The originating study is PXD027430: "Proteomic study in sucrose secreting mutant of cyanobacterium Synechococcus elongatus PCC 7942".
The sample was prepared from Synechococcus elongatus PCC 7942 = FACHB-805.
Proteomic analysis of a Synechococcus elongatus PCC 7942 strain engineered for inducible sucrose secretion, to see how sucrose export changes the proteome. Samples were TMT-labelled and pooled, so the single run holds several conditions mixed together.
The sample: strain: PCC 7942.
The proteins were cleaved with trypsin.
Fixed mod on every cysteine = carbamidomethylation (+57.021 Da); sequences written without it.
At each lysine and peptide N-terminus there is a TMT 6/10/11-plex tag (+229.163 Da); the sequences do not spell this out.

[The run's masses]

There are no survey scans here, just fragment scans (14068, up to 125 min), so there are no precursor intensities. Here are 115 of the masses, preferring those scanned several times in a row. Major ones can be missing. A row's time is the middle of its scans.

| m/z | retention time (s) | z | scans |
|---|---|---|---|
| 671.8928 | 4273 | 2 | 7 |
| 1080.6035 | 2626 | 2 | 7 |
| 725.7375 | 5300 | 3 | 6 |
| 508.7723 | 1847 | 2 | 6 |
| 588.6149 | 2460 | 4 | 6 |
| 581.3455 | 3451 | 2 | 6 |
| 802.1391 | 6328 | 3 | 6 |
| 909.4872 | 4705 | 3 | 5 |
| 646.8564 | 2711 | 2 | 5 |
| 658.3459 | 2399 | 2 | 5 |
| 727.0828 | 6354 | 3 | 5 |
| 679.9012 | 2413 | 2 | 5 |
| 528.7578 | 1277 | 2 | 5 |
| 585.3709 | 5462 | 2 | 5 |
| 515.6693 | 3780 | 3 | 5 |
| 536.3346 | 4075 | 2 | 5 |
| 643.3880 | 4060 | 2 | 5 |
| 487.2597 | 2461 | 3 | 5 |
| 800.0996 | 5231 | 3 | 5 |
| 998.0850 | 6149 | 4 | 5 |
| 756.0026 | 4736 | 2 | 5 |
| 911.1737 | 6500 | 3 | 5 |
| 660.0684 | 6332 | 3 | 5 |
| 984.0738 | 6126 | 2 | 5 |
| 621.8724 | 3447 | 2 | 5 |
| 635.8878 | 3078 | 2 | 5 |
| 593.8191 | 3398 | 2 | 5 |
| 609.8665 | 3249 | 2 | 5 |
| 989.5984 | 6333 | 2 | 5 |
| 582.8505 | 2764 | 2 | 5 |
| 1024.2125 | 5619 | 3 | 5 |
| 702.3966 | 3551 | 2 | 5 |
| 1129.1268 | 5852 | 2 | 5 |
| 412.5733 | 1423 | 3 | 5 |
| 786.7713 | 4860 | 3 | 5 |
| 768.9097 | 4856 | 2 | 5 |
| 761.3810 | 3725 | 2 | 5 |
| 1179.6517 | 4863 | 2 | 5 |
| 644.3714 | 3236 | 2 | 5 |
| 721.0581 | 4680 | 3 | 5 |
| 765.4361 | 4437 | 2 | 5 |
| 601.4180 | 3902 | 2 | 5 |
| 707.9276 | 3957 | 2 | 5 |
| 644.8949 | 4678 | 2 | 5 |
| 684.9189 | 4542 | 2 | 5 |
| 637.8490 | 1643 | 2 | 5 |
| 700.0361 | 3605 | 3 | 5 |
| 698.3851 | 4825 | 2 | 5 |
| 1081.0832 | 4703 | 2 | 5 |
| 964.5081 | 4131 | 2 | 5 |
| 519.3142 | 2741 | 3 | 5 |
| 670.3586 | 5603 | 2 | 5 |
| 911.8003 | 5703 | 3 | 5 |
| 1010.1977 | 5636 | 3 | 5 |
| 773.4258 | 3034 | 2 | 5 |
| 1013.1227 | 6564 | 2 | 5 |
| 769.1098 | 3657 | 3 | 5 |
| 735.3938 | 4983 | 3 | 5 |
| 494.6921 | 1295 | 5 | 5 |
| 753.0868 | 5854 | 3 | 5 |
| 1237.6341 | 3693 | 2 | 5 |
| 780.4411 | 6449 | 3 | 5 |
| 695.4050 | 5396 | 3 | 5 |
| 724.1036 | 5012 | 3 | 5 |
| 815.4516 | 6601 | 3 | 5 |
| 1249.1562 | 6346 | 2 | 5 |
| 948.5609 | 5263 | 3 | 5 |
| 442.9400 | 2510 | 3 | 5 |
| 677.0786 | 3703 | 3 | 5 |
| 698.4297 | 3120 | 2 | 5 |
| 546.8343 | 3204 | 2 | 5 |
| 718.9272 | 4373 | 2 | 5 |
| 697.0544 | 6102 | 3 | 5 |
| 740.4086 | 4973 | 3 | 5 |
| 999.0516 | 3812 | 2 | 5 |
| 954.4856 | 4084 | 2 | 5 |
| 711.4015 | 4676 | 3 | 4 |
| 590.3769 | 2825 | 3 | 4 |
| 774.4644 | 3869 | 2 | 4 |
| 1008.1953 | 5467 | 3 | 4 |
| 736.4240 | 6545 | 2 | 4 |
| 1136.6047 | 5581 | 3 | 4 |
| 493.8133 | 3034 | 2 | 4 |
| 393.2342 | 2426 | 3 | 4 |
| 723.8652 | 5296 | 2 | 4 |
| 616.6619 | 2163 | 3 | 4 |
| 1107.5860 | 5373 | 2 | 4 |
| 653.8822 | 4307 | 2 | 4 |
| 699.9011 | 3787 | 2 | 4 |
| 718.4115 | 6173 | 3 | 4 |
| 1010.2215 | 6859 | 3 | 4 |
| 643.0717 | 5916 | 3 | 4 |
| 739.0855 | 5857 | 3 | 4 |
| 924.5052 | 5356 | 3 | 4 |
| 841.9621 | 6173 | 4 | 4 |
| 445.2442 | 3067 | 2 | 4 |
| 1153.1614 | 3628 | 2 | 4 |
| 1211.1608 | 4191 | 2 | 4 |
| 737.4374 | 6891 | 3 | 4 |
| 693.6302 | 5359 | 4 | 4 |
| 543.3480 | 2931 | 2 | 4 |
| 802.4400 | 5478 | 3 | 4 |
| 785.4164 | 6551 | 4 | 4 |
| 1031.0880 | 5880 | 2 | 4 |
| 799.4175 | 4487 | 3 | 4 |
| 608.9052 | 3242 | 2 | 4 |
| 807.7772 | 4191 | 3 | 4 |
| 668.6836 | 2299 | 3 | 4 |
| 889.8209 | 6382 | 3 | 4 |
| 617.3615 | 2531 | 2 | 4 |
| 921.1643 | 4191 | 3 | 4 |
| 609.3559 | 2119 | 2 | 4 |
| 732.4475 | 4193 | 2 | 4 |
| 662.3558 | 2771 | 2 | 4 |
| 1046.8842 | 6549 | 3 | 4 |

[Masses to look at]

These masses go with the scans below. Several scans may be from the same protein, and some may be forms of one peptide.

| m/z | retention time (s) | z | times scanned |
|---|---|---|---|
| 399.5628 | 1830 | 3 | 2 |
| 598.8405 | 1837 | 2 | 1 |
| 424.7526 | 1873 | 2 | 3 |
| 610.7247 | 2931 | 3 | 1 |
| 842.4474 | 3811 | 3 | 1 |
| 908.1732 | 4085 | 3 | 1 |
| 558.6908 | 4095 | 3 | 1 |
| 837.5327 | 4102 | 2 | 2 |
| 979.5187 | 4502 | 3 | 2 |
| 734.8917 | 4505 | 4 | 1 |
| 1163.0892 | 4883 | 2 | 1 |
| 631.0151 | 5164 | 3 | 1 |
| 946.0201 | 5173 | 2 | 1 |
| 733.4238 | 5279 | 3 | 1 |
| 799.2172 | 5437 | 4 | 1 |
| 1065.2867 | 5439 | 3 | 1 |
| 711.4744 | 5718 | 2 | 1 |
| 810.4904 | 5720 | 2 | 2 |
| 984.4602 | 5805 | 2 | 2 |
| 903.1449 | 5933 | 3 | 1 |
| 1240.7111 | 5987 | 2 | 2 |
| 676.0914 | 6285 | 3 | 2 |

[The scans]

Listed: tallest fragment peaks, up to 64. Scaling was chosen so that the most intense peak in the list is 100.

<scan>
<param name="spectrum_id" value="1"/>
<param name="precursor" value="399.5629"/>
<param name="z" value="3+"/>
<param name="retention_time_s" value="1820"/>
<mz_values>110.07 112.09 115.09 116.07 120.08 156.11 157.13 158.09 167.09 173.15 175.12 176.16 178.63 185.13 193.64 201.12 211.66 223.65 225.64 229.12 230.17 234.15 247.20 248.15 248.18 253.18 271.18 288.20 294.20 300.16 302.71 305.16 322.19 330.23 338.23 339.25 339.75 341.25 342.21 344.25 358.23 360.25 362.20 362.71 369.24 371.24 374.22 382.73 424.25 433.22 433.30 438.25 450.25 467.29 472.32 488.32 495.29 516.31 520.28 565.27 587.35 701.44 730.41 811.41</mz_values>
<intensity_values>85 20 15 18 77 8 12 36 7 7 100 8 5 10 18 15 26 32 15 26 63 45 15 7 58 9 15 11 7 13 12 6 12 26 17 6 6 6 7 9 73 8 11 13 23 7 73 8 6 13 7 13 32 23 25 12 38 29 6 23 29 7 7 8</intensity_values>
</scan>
First choice: RFVDQFR
Chance of being right: 99%
Not ruled out: -
Assignments:
- 112.09: R-NH3 immonium
- 120.08: F immonium
- 158.09: y1-NH3
- 175.12: y1
- 193.64: b1^2
- 230.17: cleaved tag
- 305.16: y2-NH3
- 322.19: y2
- 374.22: b4^2
- 433.22: y3-NH3
- 438.25: b5^2
- 450.25: y3
- 516.31: b2-NH3
- 565.27: y4
- 730.41: b4-NH3
- 811.41: y6

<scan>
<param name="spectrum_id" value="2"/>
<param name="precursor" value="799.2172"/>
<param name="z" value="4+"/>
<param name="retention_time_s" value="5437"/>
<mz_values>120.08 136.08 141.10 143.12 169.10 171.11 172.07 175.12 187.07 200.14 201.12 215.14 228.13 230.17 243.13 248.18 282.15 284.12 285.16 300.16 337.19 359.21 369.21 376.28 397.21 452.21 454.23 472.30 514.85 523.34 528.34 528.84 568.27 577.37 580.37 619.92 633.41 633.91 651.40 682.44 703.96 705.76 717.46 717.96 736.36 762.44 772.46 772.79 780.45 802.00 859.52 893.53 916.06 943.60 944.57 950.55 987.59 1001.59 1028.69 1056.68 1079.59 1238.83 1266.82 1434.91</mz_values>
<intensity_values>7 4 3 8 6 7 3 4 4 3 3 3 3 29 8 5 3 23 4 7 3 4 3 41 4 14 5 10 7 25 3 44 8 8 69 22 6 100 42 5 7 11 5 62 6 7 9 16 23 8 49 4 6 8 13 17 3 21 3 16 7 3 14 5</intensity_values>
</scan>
First choice: ELGGKIPIPAPADLGNLEGLEAGFK
Chance of being right: 99%
Not ruled out: -
Assignments:
- 120.08: F immonium
- 141.10: int(PA-CO)
- 143.12: int(LG-CO)
- 169.10: int(PA)
- 171.11: int(LG)
- 172.07: int(GN)
- 187.07: int(AD)
- 200.14: int(NL-CO)
- 215.14: int(LE-CO)
- 228.13: int(NL)
- 230.17: cleaved tag
- 243.13: int(LE)
- 284.12: int(PAD)
- 285.16: int(LGN)
- 300.16: int(ADL)
- 337.19: int(PAPA)
- 359.21: b1
- 376.28: y1
- 397.21: int(PADL)
- 452.21: int(PAPAD)
- 454.23: int(PADLG)
- 472.30: b2
- 523.34: y2
- 528.84: b6^2
- 568.27: int(PADLGN)
- 577.37: b7^2
- 580.37: y3
- 633.91: b8^2
- 651.40: y4
- 682.44: b9^2
- 717.96: b10^2
- 762.44: y5-H2O
- 780.45: y5
- 802.00: b12^2
- 859.52: b13^2
- 893.53: y6
- 916.06: b14^2
- 943.60: b5
- 944.57: b15^2
- 950.55: y7
- 1001.59: b16^2
- 1028.69: a6
- 1056.68: b6
- 1079.59: y8
- 1238.83: a8
- 1266.82: b8
- 1434.91: b10

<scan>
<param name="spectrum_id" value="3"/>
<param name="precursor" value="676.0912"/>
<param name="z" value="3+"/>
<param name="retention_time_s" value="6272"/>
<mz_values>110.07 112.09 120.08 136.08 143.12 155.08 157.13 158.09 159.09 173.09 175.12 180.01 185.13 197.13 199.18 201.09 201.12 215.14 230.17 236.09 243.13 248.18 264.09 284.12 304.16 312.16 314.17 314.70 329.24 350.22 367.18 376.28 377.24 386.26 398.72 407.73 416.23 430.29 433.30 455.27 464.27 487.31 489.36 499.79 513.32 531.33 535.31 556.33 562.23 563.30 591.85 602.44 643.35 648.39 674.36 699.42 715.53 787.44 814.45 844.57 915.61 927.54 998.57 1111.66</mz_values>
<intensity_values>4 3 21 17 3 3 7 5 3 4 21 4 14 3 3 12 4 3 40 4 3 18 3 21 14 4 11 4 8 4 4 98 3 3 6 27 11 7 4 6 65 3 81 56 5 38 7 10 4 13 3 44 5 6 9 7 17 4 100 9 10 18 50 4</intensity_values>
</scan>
First choice: VTTPADLAIAELILK
Chance of being right: 99%
Not ruled out: -
Assignments:
- 157.13: int(LA-CO)
- 173.09: int(AE-CO)
- 185.13: int(LA)
- 201.09: int(AE)
- 215.14: int(EL-CO)
- 230.17: cleaved tag
- 243.13: int(EL)
- 284.12: int(PAD)
- 314.17: int(IAE)
- 329.24: b1
- 376.28: y1
- 430.29: b2
- 489.36: y2
- 513.32: b3-H2O
- 531.33: b3
- 602.44: y3
- 699.42: b5
- 715.53: y4
- 814.45: b6
- 844.57: y5
- 915.61: y6
- 927.54: b7
- 998.57: b8
- 1111.66: b9

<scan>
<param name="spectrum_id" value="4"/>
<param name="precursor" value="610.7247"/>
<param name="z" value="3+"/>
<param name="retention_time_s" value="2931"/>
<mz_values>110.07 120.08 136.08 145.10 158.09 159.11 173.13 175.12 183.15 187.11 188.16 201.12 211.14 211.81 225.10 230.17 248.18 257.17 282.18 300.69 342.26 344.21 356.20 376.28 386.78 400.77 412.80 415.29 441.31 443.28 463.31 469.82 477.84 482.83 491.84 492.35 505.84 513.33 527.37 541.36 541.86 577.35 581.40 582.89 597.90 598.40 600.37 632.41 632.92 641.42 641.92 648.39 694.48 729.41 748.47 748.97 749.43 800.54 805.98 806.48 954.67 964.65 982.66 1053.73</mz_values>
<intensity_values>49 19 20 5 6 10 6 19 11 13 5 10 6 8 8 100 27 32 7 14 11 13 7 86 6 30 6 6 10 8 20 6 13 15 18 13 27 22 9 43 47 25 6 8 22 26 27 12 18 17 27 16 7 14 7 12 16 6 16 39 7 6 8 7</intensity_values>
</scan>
First choice: RLVILGTVTANSK
Chance of being right: 99%
Not ruled out: -
Assignments:
- 230.17: cleaved tag
- 376.28: y1
- 412.80: b5^2
- 441.31: b6^2
- 463.31: y2
- 482.83: b7-H2O^2
- 491.84: b7^2
- 577.35: y3
- 581.40: b3-NH3
- 582.89: b9-H2O^2
- 648.39: y4
- 694.48: b4-NH3
- 749.43: y5
- 954.67: a7
- 964.65: b7-H2O
- 982.66: b7

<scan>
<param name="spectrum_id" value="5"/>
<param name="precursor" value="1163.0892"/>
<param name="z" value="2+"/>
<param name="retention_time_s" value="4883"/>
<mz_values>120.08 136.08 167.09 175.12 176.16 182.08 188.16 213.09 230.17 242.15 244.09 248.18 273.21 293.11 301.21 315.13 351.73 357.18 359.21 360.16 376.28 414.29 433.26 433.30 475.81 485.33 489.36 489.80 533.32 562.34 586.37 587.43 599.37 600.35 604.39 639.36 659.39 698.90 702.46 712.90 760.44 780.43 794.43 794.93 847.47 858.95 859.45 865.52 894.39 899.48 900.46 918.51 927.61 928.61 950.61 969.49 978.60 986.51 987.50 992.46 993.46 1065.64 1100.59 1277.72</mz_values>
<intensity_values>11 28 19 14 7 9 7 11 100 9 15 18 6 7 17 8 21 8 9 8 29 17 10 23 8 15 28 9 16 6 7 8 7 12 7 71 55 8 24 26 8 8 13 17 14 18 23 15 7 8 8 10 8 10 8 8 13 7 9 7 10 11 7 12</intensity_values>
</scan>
First choice: KDYISPDFYELQDAY
Chance of being right: 99%
Not ruled out: -
Assignments:
- 120.08: F immonium
- 136.08: Y immonium
- 182.08: y1
- 230.17: cleaved tag
- 315.13: int(QDA)
- 357.18: int(LQD)
- 360.16: int(PDF)
- 587.43: b1
- 639.36: b7^2
- 702.46: b2
- 712.90: b8^2
- 794.43: b9^2
- 794.93: b9^2 iso1
- 858.95: b10^2
- 859.45: b10^2 iso1
- 865.52: b3
- 950.61: a4
- 978.60: b4
- 1065.64: b5
- 1277.72: b7

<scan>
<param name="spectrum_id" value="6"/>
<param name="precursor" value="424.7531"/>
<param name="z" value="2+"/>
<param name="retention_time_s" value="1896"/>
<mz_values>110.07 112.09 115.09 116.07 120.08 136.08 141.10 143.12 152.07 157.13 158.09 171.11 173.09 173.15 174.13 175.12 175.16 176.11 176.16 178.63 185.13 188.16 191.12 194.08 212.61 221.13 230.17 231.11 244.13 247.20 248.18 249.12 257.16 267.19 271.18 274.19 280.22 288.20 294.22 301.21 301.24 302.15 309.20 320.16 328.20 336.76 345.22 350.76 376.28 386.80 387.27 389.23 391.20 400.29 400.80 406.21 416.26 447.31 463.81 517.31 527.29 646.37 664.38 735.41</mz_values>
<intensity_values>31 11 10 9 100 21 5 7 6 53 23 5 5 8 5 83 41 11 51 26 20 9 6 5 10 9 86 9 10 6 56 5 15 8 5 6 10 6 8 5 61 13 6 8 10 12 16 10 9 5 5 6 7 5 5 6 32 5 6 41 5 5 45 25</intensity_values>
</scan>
First choice: no confident match

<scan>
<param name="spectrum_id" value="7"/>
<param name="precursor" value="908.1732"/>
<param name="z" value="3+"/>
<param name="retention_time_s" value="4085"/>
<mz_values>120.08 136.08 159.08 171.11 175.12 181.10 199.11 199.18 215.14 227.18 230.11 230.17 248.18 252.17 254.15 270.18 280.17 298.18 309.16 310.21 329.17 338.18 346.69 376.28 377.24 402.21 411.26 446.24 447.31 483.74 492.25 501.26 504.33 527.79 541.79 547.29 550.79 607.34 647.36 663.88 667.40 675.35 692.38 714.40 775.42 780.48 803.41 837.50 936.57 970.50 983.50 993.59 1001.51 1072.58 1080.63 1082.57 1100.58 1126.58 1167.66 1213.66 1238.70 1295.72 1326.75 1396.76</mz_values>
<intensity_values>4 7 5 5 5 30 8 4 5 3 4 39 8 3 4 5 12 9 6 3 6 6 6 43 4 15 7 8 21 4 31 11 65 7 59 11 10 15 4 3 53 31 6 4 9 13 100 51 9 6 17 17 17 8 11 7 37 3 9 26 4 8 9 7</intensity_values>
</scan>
First choice: SETQQPTVIITGASSGVGLYGAK
Chance of being right: 99%
Not ruled out: -
Assignments:
- 136.08: Y immonium
- 159.08: int(TG)
- 171.11: int(GL)
- 181.10: int(PT-H2O)
- 199.11: int(PT)
- 199.18: int(II-CO)
- 215.14: int(IT)
- 227.18: int(II)
- 230.11: int(TQ)
- 230.17: cleaved tag
- 270.18: int(VGL)
- 280.17: int(PTV-H2O)
- 298.18: int(PTV)
- 376.28: y1
- 411.26: int(PTVI)
- 446.24: b2
- 447.31: y2
- 504.33: y3
- 547.29: b3
- 647.36: a4
- 667.40: y4
- 675.35: b4
- 775.42: a5
- 780.48: y5
- 803.41: b5
- 837.50: y6
- 936.57: y7
- 983.50: b7-H2O
- 993.59: y8
- 1001.51: b7
- 1072.58: a8
- 1080.63: y9
- 1082.57: b8-H2O
- 1100.58: b8
- 1167.66: y10
- 1213.66: b9
- 1238.70: y11
- 1295.72: y12
- 1326.75: b10
- 1396.76: y13

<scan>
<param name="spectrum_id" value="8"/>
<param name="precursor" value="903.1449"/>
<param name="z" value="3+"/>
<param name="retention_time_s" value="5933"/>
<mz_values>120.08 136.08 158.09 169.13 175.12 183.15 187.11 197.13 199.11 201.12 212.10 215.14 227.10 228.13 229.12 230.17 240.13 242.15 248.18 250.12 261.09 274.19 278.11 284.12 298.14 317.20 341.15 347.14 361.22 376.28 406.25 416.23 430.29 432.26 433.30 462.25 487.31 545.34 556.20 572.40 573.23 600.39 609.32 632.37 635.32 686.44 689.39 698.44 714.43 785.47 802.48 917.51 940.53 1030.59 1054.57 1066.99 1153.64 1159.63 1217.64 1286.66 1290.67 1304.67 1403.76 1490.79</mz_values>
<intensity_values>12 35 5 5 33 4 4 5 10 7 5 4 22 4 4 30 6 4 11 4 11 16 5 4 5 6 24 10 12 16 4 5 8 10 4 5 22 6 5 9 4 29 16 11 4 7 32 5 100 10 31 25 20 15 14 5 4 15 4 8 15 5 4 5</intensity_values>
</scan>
First choice: SLGINPENYSLMEIDLGSLASVR
Chance of being right: 99%
Not ruled out: -
Assignments:
- 136.08: Y immonium
- 158.09: y1-NH3
- 175.12: y1
- 187.11: int(SV)
- 199.11: int(PE-CO)
- 201.12: int(SL)
- 212.10: int(NP)
- 227.10: int(PE)
- 228.13: int(IN)
- 229.12: int(ID)
- 230.17: cleaved tag
- 250.12: int(NY-CO)
- 261.09: int(ME)
- 274.19: y2
- 278.11: int(NY)
- 317.20: b1
- 341.15: int(NPE)
- 361.22: y3
- 430.29: b2
- 432.26: y4
- 487.31: b3
- 545.34: y5
- 572.40: a4
- 600.39: b4
- 632.37: y6
- 686.44: a5
- 689.39: y7
- 714.43: b5
- 802.48: y8
- 917.51: y9
- 940.53: b7
- 1030.59: y10
- 1054.57: b8
- 1159.63: y11
- 1217.64: b9
- 1286.66: b10-H2O
- 1290.67: y12
- 1304.67: b10
- 1403.76: y13
- 1490.79: y14

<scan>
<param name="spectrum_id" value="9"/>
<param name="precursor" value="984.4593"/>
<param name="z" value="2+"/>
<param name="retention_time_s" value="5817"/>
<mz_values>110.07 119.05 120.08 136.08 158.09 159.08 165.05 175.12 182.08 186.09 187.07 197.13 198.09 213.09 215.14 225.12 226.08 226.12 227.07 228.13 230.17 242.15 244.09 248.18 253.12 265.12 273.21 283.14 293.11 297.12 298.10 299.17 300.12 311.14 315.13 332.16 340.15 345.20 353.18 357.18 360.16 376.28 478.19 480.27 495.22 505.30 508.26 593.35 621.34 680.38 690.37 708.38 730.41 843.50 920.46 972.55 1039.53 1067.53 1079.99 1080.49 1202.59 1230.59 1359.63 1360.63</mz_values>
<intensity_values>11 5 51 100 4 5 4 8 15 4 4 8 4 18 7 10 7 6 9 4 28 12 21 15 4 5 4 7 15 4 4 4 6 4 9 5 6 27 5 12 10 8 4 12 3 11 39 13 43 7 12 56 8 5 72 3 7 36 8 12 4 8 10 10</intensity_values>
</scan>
Against scan 5, the neutral mass is about 357.26 Da lighter. The peaks in common include that scan's y1. Shifted by that mass: that scan's b2 to 345.20 (b1 here), b3 to 508.26 (b2 here), b4 to 621.34 (b3 here), b5 to 708.38 (b4 here), b7 to 920.46 (b6 here).
First choice: DYISPDFYELQDAY
Chance of being right: 99%
Not ruled out: -
Assignments:
- 120.08: F immonium
- 136.08: Y immonium
- 159.08: int(DA-CO)
- 182.08: y1
- 187.07: int(DA)
- 213.09: int(PD)
- 230.17: cleaved tag
- 242.15: int(LQ)
- 244.09: int(QD)
- 253.12: y2
- 265.12: int(YE-CO)
- 283.14: int(FY-CO)
- 293.11: int(YE)
- 300.12: int(SPD)
- 311.14: int(FY)
- 315.13: int(QDA)
- 345.20: b1
- 357.18: int(LQD)
- 360.16: int(PDF)
- 478.19: y4-H2O
- 480.27: a2
- 508.26: b2
- 593.35: a3
- 621.34: b3
- 680.38: a4
- 690.37: b4-H2O
- 708.38: b4
- 920.46: b6
- 1039.53: a7
- 1067.53: b7
- 1202.59: a8
- 1230.59: b8
- 1359.63: b9
- 1360.63: b9 iso1

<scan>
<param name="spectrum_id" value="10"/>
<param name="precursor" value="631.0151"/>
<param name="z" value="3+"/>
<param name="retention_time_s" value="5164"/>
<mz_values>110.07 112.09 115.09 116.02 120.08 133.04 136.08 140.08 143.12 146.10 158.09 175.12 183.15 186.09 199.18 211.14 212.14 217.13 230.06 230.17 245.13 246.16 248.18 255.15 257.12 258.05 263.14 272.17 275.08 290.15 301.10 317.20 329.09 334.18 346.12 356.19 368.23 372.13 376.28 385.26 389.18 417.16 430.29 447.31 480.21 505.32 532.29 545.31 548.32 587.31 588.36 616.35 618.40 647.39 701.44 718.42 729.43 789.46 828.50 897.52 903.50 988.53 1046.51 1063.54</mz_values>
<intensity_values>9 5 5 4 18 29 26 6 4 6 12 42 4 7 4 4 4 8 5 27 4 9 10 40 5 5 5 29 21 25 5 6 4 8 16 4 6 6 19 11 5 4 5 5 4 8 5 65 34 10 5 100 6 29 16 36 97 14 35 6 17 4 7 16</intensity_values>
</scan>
First choice: SLDALVCNAAVYLPR
Chance of being right: 99%
Not ruled out: -
Assignments:
- 112.09: R-NH3 immonium
- 133.04: C(cam) immonium
- 136.08: Y immonium
- 158.09: y1-NH3
- 175.12: y1
- 183.15: int(LP-CO)
- 186.09: int(NA)
- 211.14: int(LP)
- 230.17: cleaved tag
- 255.15: y2-NH3
- 257.12: int(NAA)
- 263.14: int(VY)
- 272.17: y2
- 275.08: int(CN)
- 317.20: b1
- 334.18: int(AVY)
- 346.12: int(CNA)
- 356.19: int(NAAV)
- 368.23: y3-NH3
- 385.26: y3
- 417.16: int(CNAA)
- 430.29: b2
- 545.31: b3
- 548.32: y4
- 588.36: a4
- 616.35: b4
- 647.39: y5
- 701.44: a5
- 718.42: y6
- 729.43: b5
- 789.46: y7
- 828.50: b6
- 903.50: y8
- 988.53: b7
- 1046.51: y9-NH3
- 1063.54: y9

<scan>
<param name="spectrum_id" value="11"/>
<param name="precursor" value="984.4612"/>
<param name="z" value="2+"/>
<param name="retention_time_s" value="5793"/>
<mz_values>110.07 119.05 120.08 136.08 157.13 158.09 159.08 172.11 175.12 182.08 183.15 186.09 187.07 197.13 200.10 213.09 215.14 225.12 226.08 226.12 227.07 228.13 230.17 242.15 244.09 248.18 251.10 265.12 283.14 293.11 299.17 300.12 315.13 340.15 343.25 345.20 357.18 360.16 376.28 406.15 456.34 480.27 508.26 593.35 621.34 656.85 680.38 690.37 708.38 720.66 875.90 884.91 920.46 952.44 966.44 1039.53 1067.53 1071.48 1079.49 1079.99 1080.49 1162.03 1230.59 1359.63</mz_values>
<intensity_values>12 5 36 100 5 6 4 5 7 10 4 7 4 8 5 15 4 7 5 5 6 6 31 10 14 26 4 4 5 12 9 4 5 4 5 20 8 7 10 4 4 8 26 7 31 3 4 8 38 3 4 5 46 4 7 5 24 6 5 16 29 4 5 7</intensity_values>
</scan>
The same precursor as scan 9 and at about the same time. Shared peaks include scan 9's b2, b3, b4, b6, b7, b8, b9 and y1.
First choice: DYISPDFYELQDAY
Chance of being right: 99%
Not ruled out: -
Assignments:
- 120.08: F immonium
- 136.08: Y immonium
- 159.08: int(DA-CO)
- 182.08: y1
- 187.07: int(DA)
- 213.09: int(PD)
- 230.17: cleaved tag
- 242.15: int(LQ)
- 244.09: int(QD)
- 265.12: int(YE-CO)
- 293.11: int(YE)
- 300.12: int(SPD)
- 315.13: int(QDA)
- 345.20: b1
- 357.18: int(LQD)
- 360.16: int(PDF)
- 480.27: a2
- 508.26: b2
- 593.35: a3
- 621.34: b3
- 680.38: a4
- 690.37: b4-H2O
- 708.38: b4
- 920.46: b6
- 1039.53: a7
- 1067.53: b7
- 1230.59: b8
- 1359.63: b9

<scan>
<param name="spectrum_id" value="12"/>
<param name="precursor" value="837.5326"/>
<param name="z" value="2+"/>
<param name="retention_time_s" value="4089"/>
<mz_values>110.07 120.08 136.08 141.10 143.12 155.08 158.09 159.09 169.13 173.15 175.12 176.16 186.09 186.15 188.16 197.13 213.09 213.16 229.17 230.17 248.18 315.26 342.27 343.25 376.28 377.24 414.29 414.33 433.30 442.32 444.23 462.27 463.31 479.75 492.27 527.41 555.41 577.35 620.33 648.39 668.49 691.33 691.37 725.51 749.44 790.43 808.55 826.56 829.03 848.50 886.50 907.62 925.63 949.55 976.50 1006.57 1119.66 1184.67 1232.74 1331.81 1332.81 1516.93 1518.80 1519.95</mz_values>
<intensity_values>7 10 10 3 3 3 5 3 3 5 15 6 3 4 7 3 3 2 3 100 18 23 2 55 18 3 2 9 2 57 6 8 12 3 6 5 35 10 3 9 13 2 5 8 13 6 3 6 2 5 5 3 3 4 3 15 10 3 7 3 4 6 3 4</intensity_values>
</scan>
Relative to scan 4, the neutral mass is about 156.10 Da lighter. Recurring here: that scan's y1, y2, y3, y4 and y5. Shifted by that mass: that scan's b7 to 826.56 (b6 here).
First choice: LVILGTVTANSK
Chance of being right: 99%
Not ruled out: -
Assignments:
- 158.09: int(AN-CO)
- 186.09: int(AN)
- 213.16: int(VI)
- 230.17: cleaved tag
- 315.26: a1
- 343.25: b1
- 376.28: y1
- 414.33: a2
- 442.32: b2
- 463.31: y2
- 527.41: a3
- 555.41: b3
- 577.35: y3
- 648.39: y4
- 668.49: b4
- 725.51: b5
- 749.44: y5
- 808.55: b6-H2O
- 826.56: b6
- 848.50: y6
- 907.62: b7-H2O
- 925.63: b7
- 949.55: y7
- 1006.57: y8
- 1119.66: y9
- 1232.74: y10
- 1331.81: y11
- 1332.81: y11 iso1

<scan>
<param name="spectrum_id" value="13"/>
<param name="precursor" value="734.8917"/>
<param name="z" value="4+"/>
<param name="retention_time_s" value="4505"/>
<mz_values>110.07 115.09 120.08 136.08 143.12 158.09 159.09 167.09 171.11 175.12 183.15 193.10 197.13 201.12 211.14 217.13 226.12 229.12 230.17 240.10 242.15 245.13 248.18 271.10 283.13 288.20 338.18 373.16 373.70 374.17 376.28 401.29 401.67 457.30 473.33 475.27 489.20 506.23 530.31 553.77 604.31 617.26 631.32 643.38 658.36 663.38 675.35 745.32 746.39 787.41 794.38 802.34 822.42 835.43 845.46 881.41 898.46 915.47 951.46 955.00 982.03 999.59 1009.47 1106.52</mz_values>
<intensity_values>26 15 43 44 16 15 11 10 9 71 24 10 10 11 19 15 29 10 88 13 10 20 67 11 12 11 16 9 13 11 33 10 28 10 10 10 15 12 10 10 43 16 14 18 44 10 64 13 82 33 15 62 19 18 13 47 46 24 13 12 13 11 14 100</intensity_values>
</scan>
First choice: SSAEAAVEGYKEDLLQEGAQNLR
Chance of being right: 99%
Not ruled out: -
Assignments:
- 136.08: Y immonium
- 158.09: y1-NH3
- 175.12: y1
- 230.17: cleaved tag
- 242.15: int(AAV)
- 288.20: y2
- 475.27: b3
- 530.31: y4
- 604.31: b4
- 658.36: y6
- 675.35: b5
- 746.39: b6
- 787.41: y7
- 845.46: b7
- 898.46: b13^2
- 915.47: y8
- 955.00: b14^2
- 982.03: y15^2

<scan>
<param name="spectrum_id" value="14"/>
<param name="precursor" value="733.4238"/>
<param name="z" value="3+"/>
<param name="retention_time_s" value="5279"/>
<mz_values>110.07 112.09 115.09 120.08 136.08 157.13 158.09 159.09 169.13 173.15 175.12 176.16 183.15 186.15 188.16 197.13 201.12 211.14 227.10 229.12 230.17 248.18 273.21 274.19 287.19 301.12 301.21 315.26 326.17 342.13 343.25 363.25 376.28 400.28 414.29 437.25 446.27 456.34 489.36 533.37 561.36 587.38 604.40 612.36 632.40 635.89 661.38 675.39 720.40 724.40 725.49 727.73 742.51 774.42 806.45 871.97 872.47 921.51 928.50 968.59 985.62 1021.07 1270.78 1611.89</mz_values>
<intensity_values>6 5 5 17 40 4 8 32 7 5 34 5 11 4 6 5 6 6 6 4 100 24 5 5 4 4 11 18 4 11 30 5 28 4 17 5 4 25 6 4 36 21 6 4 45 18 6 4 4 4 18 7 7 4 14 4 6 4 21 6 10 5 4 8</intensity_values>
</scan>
First choice: ILMPEDWVGWPLRK
Chance of being right: 95%
Not ruled out: -
Assignments:
- 112.09: R-NH3 immonium
- 159.09: W immonium
- 230.17: cleaved tag
- 315.26: a1
- 342.13: int(PED)
- 343.25: b1
- 363.25: y4-NH3^2
- 376.28: y1
- 456.34: b2
- 587.38: b3
- 635.89: y8^2
- 725.49: y4-NH3
- 742.51: y4
- 806.45: y11^2
- 871.97: y12^2
- 872.47: y12^2 iso1
- 928.50: b6
- 968.59: y6-NH3
- 985.62: y6
- 1611.89: y11

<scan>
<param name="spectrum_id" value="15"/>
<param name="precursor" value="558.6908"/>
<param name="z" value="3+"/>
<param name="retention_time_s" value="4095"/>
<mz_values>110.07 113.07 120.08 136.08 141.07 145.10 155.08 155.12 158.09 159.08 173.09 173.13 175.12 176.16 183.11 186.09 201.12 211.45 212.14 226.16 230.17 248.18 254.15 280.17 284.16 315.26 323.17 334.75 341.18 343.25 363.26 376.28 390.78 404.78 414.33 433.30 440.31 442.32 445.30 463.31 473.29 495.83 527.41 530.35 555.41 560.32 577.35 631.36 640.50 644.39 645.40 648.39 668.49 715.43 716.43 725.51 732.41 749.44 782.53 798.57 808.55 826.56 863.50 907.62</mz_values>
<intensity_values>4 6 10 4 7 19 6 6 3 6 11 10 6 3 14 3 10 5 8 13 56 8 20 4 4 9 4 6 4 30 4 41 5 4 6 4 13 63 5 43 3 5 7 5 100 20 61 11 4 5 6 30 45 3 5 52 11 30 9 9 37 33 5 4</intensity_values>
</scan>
The same neutral mass as scan 12, in a different charge state and at about the same time. Shared peaks include scan 12's b4, b5, b6, y1, y2, y3, y4 and y5.
First choice: LVILGTVTANSK
Chance of being right: 99%
Not ruled out: -
Assignments:
- 141.07: int(GT-H2O)
- 145.10: int(TA-CO)
- 155.08: int(TA-H2O)
- 158.09: int(AN-CO)
- 159.08: int(GT)
- 173.09: int(TA)
- 173.13: int(TV-CO)
- 183.11: int(TV-H2O)
- 186.09: int(AN)
- 201.12: int(TV)
- 230.17: cleaved tag
- 280.17: y3-H2O^2
- 315.26: a1
- 343.25: b1
- 376.28: y1
- 414.33: a2
- 442.32: b2
- 445.30: y2-H2O
- 463.31: y2
- 527.41: a3
- 555.41: b3
- 577.35: y3
- 631.36: y4-NH3
- 640.50: a4
- 648.39: y4
- 668.49: b4
- 725.51: b5
- 732.41: y5-NH3
- 749.44: y5
- 798.57: a6
- 808.55: b6-H2O
- 826.56: b6
- 907.62: b7-H2O

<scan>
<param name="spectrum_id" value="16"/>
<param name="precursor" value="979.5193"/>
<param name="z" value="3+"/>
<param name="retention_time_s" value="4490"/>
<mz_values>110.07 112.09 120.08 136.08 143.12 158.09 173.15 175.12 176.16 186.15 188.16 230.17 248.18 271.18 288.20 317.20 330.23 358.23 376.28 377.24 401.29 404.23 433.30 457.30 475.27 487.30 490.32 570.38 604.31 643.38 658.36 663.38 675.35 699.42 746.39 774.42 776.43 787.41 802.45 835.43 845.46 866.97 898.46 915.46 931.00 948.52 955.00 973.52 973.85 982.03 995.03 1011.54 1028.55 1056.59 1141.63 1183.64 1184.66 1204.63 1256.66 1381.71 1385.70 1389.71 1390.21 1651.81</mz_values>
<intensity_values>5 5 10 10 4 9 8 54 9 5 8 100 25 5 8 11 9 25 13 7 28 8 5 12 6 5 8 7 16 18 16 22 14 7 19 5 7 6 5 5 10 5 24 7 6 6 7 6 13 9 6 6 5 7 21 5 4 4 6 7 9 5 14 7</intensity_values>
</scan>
Same neutral mass as scan 13, at another charge and at about the same time. The peaks in common include that scan's b13^2, b14^2, y1, y2, y6, y7, y8 and y15^2.
First choice: SSAEAAVEGYKEDLLQEGAQNLR
Chance of being right: 99%
Not ruled out: -
Assignments:
- 112.09: R-NH3 immonium
- 136.08: Y immonium
- 158.09: y1-NH3
- 175.12: y1
- 230.17: cleaved tag
- 271.18: y2-NH3
- 288.20: y2
- 317.20: b1
- 404.23: b2
- 475.27: b3
- 604.31: b4
- 658.36: y6
- 675.35: b5
- 746.39: b6
- 776.43: b11^2
- 787.41: y7
- 845.46: b7
- 898.46: b13^2
- 915.46: y8
- 955.00: b14^2
- 973.52: precursor-H2O^3
- 973.85: precursor-NH3^3
- 982.03: y15^2
- 1011.54: b15^2
- 1028.55: y9
- 1141.63: y10
- 1256.66: y11
- 1381.71: b22^2
- 1385.70: y12
Likely co-fragmented peptide: QVLENKDFGNEQQLGDFDLLR [z=3] - y3 401.29, b2 457.30, b3 570.38, y5 663.38, b4 699.42, y7 835.43, y8 948.52, y10 1204.63, y14 1651.81

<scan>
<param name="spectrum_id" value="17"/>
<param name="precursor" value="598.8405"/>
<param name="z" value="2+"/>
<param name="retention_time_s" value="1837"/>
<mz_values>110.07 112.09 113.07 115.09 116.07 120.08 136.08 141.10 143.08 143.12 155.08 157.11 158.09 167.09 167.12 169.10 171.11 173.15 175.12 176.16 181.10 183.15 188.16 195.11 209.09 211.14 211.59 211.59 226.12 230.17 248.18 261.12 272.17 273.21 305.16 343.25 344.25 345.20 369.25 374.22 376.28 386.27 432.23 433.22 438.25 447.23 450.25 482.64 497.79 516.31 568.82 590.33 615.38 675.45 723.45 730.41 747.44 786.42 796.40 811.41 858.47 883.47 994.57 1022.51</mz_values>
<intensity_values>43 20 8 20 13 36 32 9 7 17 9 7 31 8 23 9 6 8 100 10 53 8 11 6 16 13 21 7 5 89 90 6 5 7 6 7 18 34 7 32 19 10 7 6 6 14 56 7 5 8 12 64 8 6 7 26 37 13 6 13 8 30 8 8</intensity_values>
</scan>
The same neutral mass as scan 1, in a different charge state and at about the same time. Recurring here: that scan's b4^2, b5^2, y1, y3 and y6.
First choice: RFVDQFR
Chance of being right: 95%
Not ruled out: -
Assignments:
- 112.09: R-NH3 immonium
- 120.08: F immonium
- 157.11: y1-H2O
- 158.09: y1-NH3
- 175.12: y1
- 230.17: cleaved tag
- 305.16: y2-NH3
- 374.22: b4^2
- 386.27: b1
- 432.23: y3-H2O
- 433.22: y3-NH3
- 438.25: b5^2
- 450.25: y3
- 516.31: b2-NH3
- 590.33: precursor-NH3^2
- 615.38: b3-NH3
- 730.41: b4-NH3
- 747.44: b4
- 811.41: y6
- 858.47: b5-NH3

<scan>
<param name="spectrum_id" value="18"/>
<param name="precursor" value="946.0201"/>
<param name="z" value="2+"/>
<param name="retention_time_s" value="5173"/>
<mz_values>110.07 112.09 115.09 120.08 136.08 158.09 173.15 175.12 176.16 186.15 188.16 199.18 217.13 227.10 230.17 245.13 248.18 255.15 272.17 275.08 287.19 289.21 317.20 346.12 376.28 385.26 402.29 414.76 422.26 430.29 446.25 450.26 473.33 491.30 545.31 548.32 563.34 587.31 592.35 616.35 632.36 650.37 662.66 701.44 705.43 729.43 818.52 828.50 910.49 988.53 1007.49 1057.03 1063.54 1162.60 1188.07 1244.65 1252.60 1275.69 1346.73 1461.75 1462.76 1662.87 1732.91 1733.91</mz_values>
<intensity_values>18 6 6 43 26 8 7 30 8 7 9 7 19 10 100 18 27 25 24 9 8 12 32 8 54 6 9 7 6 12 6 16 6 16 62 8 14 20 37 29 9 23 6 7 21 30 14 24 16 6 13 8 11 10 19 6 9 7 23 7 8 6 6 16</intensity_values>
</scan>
The same neutral mass as scan 10, in a different charge state and at about the same time. Recurring here: that scan's b5, b6, b7, y1, y2, y3, y4 and y9.
First choice: SLDALVCNAAVYLPR
Chance of being right: 99%
Not ruled out: -
Assignments:
- 112.09: R-NH3 immonium
- 136.08: Y immonium
- 158.09: y1-NH3
- 175.12: y1
- 230.17: cleaved tag
- 255.15: y2-NH3
- 272.17: y2
- 289.21: a1
- 317.20: b1
- 346.12: int(CNA)
- 385.26: y3
- 402.29: a2
- 430.29: b2
- 545.31: b3
- 548.32: y4
- 616.35: b4
- 701.44: a5
- 729.43: b5
- 828.50: b6
- 988.53: b7
- 1063.54: y9
- 1162.60: y10
- 1244.65: b10
- 1275.69: y11
- 1346.73: y12
- 1461.75: y13
- 1462.76: y13 iso1

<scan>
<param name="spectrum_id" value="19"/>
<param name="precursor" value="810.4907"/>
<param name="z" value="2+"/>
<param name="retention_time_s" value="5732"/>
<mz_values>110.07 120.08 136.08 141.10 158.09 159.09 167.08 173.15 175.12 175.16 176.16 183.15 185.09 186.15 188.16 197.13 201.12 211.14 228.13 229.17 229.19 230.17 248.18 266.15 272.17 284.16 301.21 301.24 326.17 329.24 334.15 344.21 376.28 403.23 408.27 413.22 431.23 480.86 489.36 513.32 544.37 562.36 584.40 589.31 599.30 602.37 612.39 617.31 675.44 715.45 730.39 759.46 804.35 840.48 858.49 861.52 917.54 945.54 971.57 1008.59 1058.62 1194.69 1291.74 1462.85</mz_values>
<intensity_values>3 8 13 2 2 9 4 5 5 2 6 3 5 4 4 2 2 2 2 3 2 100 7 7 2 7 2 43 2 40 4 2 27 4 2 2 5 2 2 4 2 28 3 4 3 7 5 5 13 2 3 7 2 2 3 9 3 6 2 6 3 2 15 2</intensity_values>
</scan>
First choice: VPSVFWIWK
Chance of being right: 99%
Not ruled out: -
Assignments:
- 120.08: F immonium
- 159.09: W immonium
- 167.08: int(PS-H2O)
- 185.09: int(PS)
- 230.17: cleaved tag
- 266.15: int(PSV-H2O)
- 284.16: int(PSV)
- 301.24: a1
- 329.24: b1
- 334.15: int(FW)
- 376.28: y1
- 431.23: int(PSVF)
- 513.32: b3
- 562.36: y2
- 584.40: a4
- 612.39: b4
- 617.31: int(PSVFW)
- 675.44: y3
- 730.39: int(PSVFWI)
- 759.46: b5
- 861.52: y4
- 917.54: a6
- 945.54: b6
- 1008.59: y5
- 1058.62: b7
- 1194.69: y7
- 1291.74: y8

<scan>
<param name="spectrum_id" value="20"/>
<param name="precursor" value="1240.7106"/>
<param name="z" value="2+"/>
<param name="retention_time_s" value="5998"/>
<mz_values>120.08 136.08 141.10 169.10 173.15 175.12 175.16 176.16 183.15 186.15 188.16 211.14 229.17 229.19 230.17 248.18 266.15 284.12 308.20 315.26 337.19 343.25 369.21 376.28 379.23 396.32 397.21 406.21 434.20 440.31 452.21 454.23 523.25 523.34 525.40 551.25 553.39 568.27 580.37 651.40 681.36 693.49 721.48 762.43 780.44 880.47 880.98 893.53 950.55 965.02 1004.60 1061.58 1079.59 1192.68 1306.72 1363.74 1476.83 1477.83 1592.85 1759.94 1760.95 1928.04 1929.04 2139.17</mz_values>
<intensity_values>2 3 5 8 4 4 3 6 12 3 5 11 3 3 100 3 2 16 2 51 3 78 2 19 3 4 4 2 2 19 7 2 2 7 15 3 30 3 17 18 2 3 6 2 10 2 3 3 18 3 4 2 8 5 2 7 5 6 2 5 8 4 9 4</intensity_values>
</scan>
Compared with scan 2, the neutral mass is about 713.43 Da lighter. The peaks in common include scan 2's y1, y2, y3, y4, y5, y6, y7 and y8. Moved by the same mass: scan 2's b6 to 343.25 (b1 here), b8 to 553.39 (b3 here), b10 to 721.48 (b5 here).
First choice: IPIPAPADLGNLEGLEAGFK
Chance of being right: 99%
Not ruled out: -
Assignments:
- 120.08: F immonium
- 141.10: int(PA-CO)
- 169.10: int(PA)
- 183.15: int(PI-CO)
- 211.14: int(PI)
- 230.17: cleaved tag
- 266.15: int(PAP)
- 284.12: int(PAD)
- 308.20: int(PIP)
- 315.26: a1
- 337.19: int(PAPA)
- 343.25: b1
- 376.28: y1
- 379.23: int(PIPA)
- 397.21: int(PADL)
- 440.31: b2
- 452.21: int(PAPAD)
- 454.23: int(PADLG)
- 523.34: y2
- 525.40: a3
- 553.39: b3
- 568.27: int(PADLGN)
- 580.37: y3
- 651.40: y4
- 693.49: a5
- 721.48: b5
- 762.43: y5-H2O
- 780.44: y5
- 880.47: y15^2
- 880.98: y15^2 iso1
- 893.53: y6
- 950.55: y7
- 1004.60: b8
- 1061.58: y8-H2O
- 1079.59: y8
- 1192.68: y9
- 1306.72: y10
- 1363.74: y11
- 1476.83: y12
- 1477.83: y12 iso1
- 1759.94: y15
- 1760.95: y15 iso1
- 1928.04: y17
- 1929.04: y17 iso1

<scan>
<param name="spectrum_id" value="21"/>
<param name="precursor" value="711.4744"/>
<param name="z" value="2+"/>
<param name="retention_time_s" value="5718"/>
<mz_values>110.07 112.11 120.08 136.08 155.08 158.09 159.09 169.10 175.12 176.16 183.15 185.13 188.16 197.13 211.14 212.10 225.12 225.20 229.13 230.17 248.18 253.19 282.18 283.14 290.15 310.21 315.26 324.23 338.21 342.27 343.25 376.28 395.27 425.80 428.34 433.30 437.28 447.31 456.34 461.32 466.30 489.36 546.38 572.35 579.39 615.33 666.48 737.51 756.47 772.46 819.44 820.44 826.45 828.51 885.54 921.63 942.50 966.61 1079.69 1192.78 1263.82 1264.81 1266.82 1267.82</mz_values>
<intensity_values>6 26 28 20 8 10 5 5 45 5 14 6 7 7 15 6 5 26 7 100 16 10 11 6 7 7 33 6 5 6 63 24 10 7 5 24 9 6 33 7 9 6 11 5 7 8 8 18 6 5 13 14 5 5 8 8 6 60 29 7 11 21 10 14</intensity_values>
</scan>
First choice: ILPLAIALAAAR
Chance of being right: 99%
Not ruled out: -
Assignments:
- 158.09: y1-NH3
- 175.12: y1
- 229.13: y2-NH3
- 230.17: cleaved tag
- 282.18: int(PLA)
- 315.26: a1
- 324.23: int(LPL)
- 343.25: b1
- 395.27: int(LPLA)
- 428.34: a2
- 456.34: b2
- 466.30: int(PLAIA)
- 572.35: y6
- 579.39: int(PLAIAL)
- 666.48: b4
- 737.51: b5
- 756.47: y8
- 921.63: b7
- 966.61: y10
- 1079.69: y11

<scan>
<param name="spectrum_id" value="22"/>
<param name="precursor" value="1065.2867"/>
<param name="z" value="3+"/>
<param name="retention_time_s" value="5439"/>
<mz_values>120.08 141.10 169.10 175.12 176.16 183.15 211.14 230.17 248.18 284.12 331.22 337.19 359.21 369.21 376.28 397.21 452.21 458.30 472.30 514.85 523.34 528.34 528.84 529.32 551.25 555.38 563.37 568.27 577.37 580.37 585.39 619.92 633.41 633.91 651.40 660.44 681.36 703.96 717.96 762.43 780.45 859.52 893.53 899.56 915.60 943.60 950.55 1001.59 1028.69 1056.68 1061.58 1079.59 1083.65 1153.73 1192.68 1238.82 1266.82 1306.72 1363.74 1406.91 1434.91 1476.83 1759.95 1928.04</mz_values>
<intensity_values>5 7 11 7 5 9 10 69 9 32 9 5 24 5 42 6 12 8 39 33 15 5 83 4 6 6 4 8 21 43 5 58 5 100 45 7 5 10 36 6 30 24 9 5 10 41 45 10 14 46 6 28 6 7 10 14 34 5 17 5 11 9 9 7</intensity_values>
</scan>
Same neutral mass as scan 2, in a different charge state and at about the same time. Shared peaks include that scan's y1, y2, y3, y4, y5, y6, y7 and y8.
First choice: ELGGKIPIPAPADLGNLEGLEAGFK
Chance of being right: 99%
Not ruled out: -
Assignments:
- 120.08: F immonium
- 141.10: int(PA-CO)
- 169.10: int(PA)
- 183.15: int(IP-CO)
- 211.14: int(IP)
- 230.17: cleaved tag
- 284.12: int(PAD)
- 331.22: a1
- 337.19: int(PAPA)
- 359.21: b1
- 376.28: y1
- 397.21: int(PADL)
- 452.21: int(PAPAD)
- 472.30: b2
- 523.34: y2
- 528.84: b6^2
- 529.32: b3
- 568.27: int(PADLGN)
- 577.37: b7^2
- 580.37: y3
- 585.39: int(LGGK)
- 633.91: b8^2
- 651.40: y4
- 717.96: b10^2
- 762.43: y5-H2O
- 780.45: y5
- 859.52: b13^2
- 893.53: y6
- 915.60: a5
- 943.60: b5
- 950.55: y7
- 1001.59: b16^2
- 1028.69: a6
- 1056.68: b6
- 1061.58: y8-H2O
- 1079.59: y8
- 1153.73: b7
- 1192.68: y9
- 1238.82: a8
- 1266.82: b8
- 1306.72: y10
- 1363.74: y11
- 1406.91: a10
- 1434.91: b10
- 1476.83: y12
- 1759.95: y15
- 1928.04: y17

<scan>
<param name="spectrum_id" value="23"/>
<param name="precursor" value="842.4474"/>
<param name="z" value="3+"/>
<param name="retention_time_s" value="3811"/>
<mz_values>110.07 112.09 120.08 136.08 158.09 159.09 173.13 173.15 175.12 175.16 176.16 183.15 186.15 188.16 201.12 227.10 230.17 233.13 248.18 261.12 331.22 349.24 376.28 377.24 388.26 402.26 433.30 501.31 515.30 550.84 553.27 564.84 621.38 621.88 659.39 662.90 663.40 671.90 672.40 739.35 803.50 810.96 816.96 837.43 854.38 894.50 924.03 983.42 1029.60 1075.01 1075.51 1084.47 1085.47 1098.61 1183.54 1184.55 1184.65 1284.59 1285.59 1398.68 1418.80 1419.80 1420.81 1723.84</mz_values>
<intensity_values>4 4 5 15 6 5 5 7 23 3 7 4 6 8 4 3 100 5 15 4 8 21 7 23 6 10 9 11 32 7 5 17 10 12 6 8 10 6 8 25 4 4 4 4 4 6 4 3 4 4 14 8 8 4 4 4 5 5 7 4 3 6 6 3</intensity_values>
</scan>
First choice: SKEPEVLTVTEDWGAYSR
Chance of being right: 99%
Not ruled out: -
Assignments:
- 112.09: R-NH3 immonium
- 136.08: Y immonium
- 158.09: y1-NH3
- 159.09: W immonium
- 175.12: y1
- 230.17: cleaved tag
- 402.26: b3^2
- 515.30: b5^2
- 553.27: y5
- 564.84: b6^2
- 621.38: b7^2
- 621.88: b7^2 iso1
- 662.90: b8-H2O^2
- 663.40: b8-H2O^2 iso1
- 671.90: b8^2
- 672.40: b8^2 iso1
- 739.35: y6
- 803.50: b3
- 854.38: y7
- 983.42: y8
- 1029.60: b5
- 1084.47: y9
- 1085.47: y9 iso1
- 1183.54: y10
- 1184.55: y10 iso1
- 1284.59: y11
- 1285.59: y11 iso1

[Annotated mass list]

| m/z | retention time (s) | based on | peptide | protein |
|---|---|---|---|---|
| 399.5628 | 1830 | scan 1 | RFVDQFR | Protochlorophyllide reductase (Q935X4) |
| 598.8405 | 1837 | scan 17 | RFVDQFR | Protochlorophyllide reductase (Q935X4) |
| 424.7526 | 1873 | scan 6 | unknown | - |
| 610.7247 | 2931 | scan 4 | RLVILGTVTANSK | Protochlorophyllide reductase (Q935X4) |
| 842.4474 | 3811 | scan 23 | SKEPEVLTVTEDWGAYSR | DUF1816 domain-containing protein (Q31LC1) |
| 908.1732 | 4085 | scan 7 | SETQQPTVIITGASSGVGLYGAK | Protochlorophyllide reductase (Q935X4) |
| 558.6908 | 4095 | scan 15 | LVILGTVTANSK | Protochlorophyllide reductase (Q935X4) |
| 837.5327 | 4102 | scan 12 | LVILGTVTANSK | Protochlorophyllide reductase (Q935X4) |
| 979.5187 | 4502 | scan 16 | SSAEAAVEGYKEDLLQEGAQNLR | DUF1816 domain-containing protein (Q31LC1) |
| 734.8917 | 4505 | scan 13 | SSAEAAVEGYKEDLLQEGAQNLR | DUF1816 domain-containing protein (Q31LC1) |
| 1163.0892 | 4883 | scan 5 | KDYISPDFYELQDAY | ndhJ |
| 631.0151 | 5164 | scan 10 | SLDALVCNAAVYLPR | Protochlorophyllide reductase (Q935X4) |
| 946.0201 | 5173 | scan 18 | SLDALVCNAAVYLPR | Protochlorophyllide reductase (Q935X4) |
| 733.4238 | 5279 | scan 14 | ILMPEDWVGWPLRK | ndhJ |
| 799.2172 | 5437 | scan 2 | ELGGKIPIPAPADLGNLEGLEAGFK | Protochlorophyllide reductase (Q935X4) |
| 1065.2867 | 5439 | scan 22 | ELGGKIPIPAPADLGNLEGLEAGFK | Protochlorophyllide reductase (Q935X4) |
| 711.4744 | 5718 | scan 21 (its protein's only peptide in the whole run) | ILPLAIALAAAR | purN (rests on one peptide) |
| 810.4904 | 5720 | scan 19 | VPSVFWIWK | ndhJ |
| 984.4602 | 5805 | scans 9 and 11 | DYISPDFYELQDAY | ndhJ |
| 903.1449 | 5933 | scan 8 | SLGINPENYSLMEIDLGSLASVR | Protochlorophyllide reductase (Q935X4) |
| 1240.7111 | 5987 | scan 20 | IPIPAPADLGNLEGLEAGFK | Protochlorophyllide reductase (Q935X4) |
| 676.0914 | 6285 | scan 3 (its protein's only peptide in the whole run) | VTTPADLAIAELILK | ispD (rests on one peptide) |

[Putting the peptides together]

- Scans 1, 2, 4, 7, 8, 10, 12, 15, 17, 18, 20 and 22: 8 peptides of Protochlorophyllide reductase (SEA0022, Q935X4). These scans cover residues 2-24, 49-78, 83-97 and 139-176 of its 321 residues.
- Scans 5, 9, 11, 14 and 19: 4 peptides of NAD(P)H-quinone oxidoreductase subunit J (ndhJ, Q31P07). These scans cover residues 111-119 and 145-172 of its 172 residues.
- Scans 13, 16 and 23: 2 peptides of DUF1816 domain-containing protein (Synpcc7942_2118, Q31LC1). These scans cover residues 38-60 and 66-83 of its 95 residues.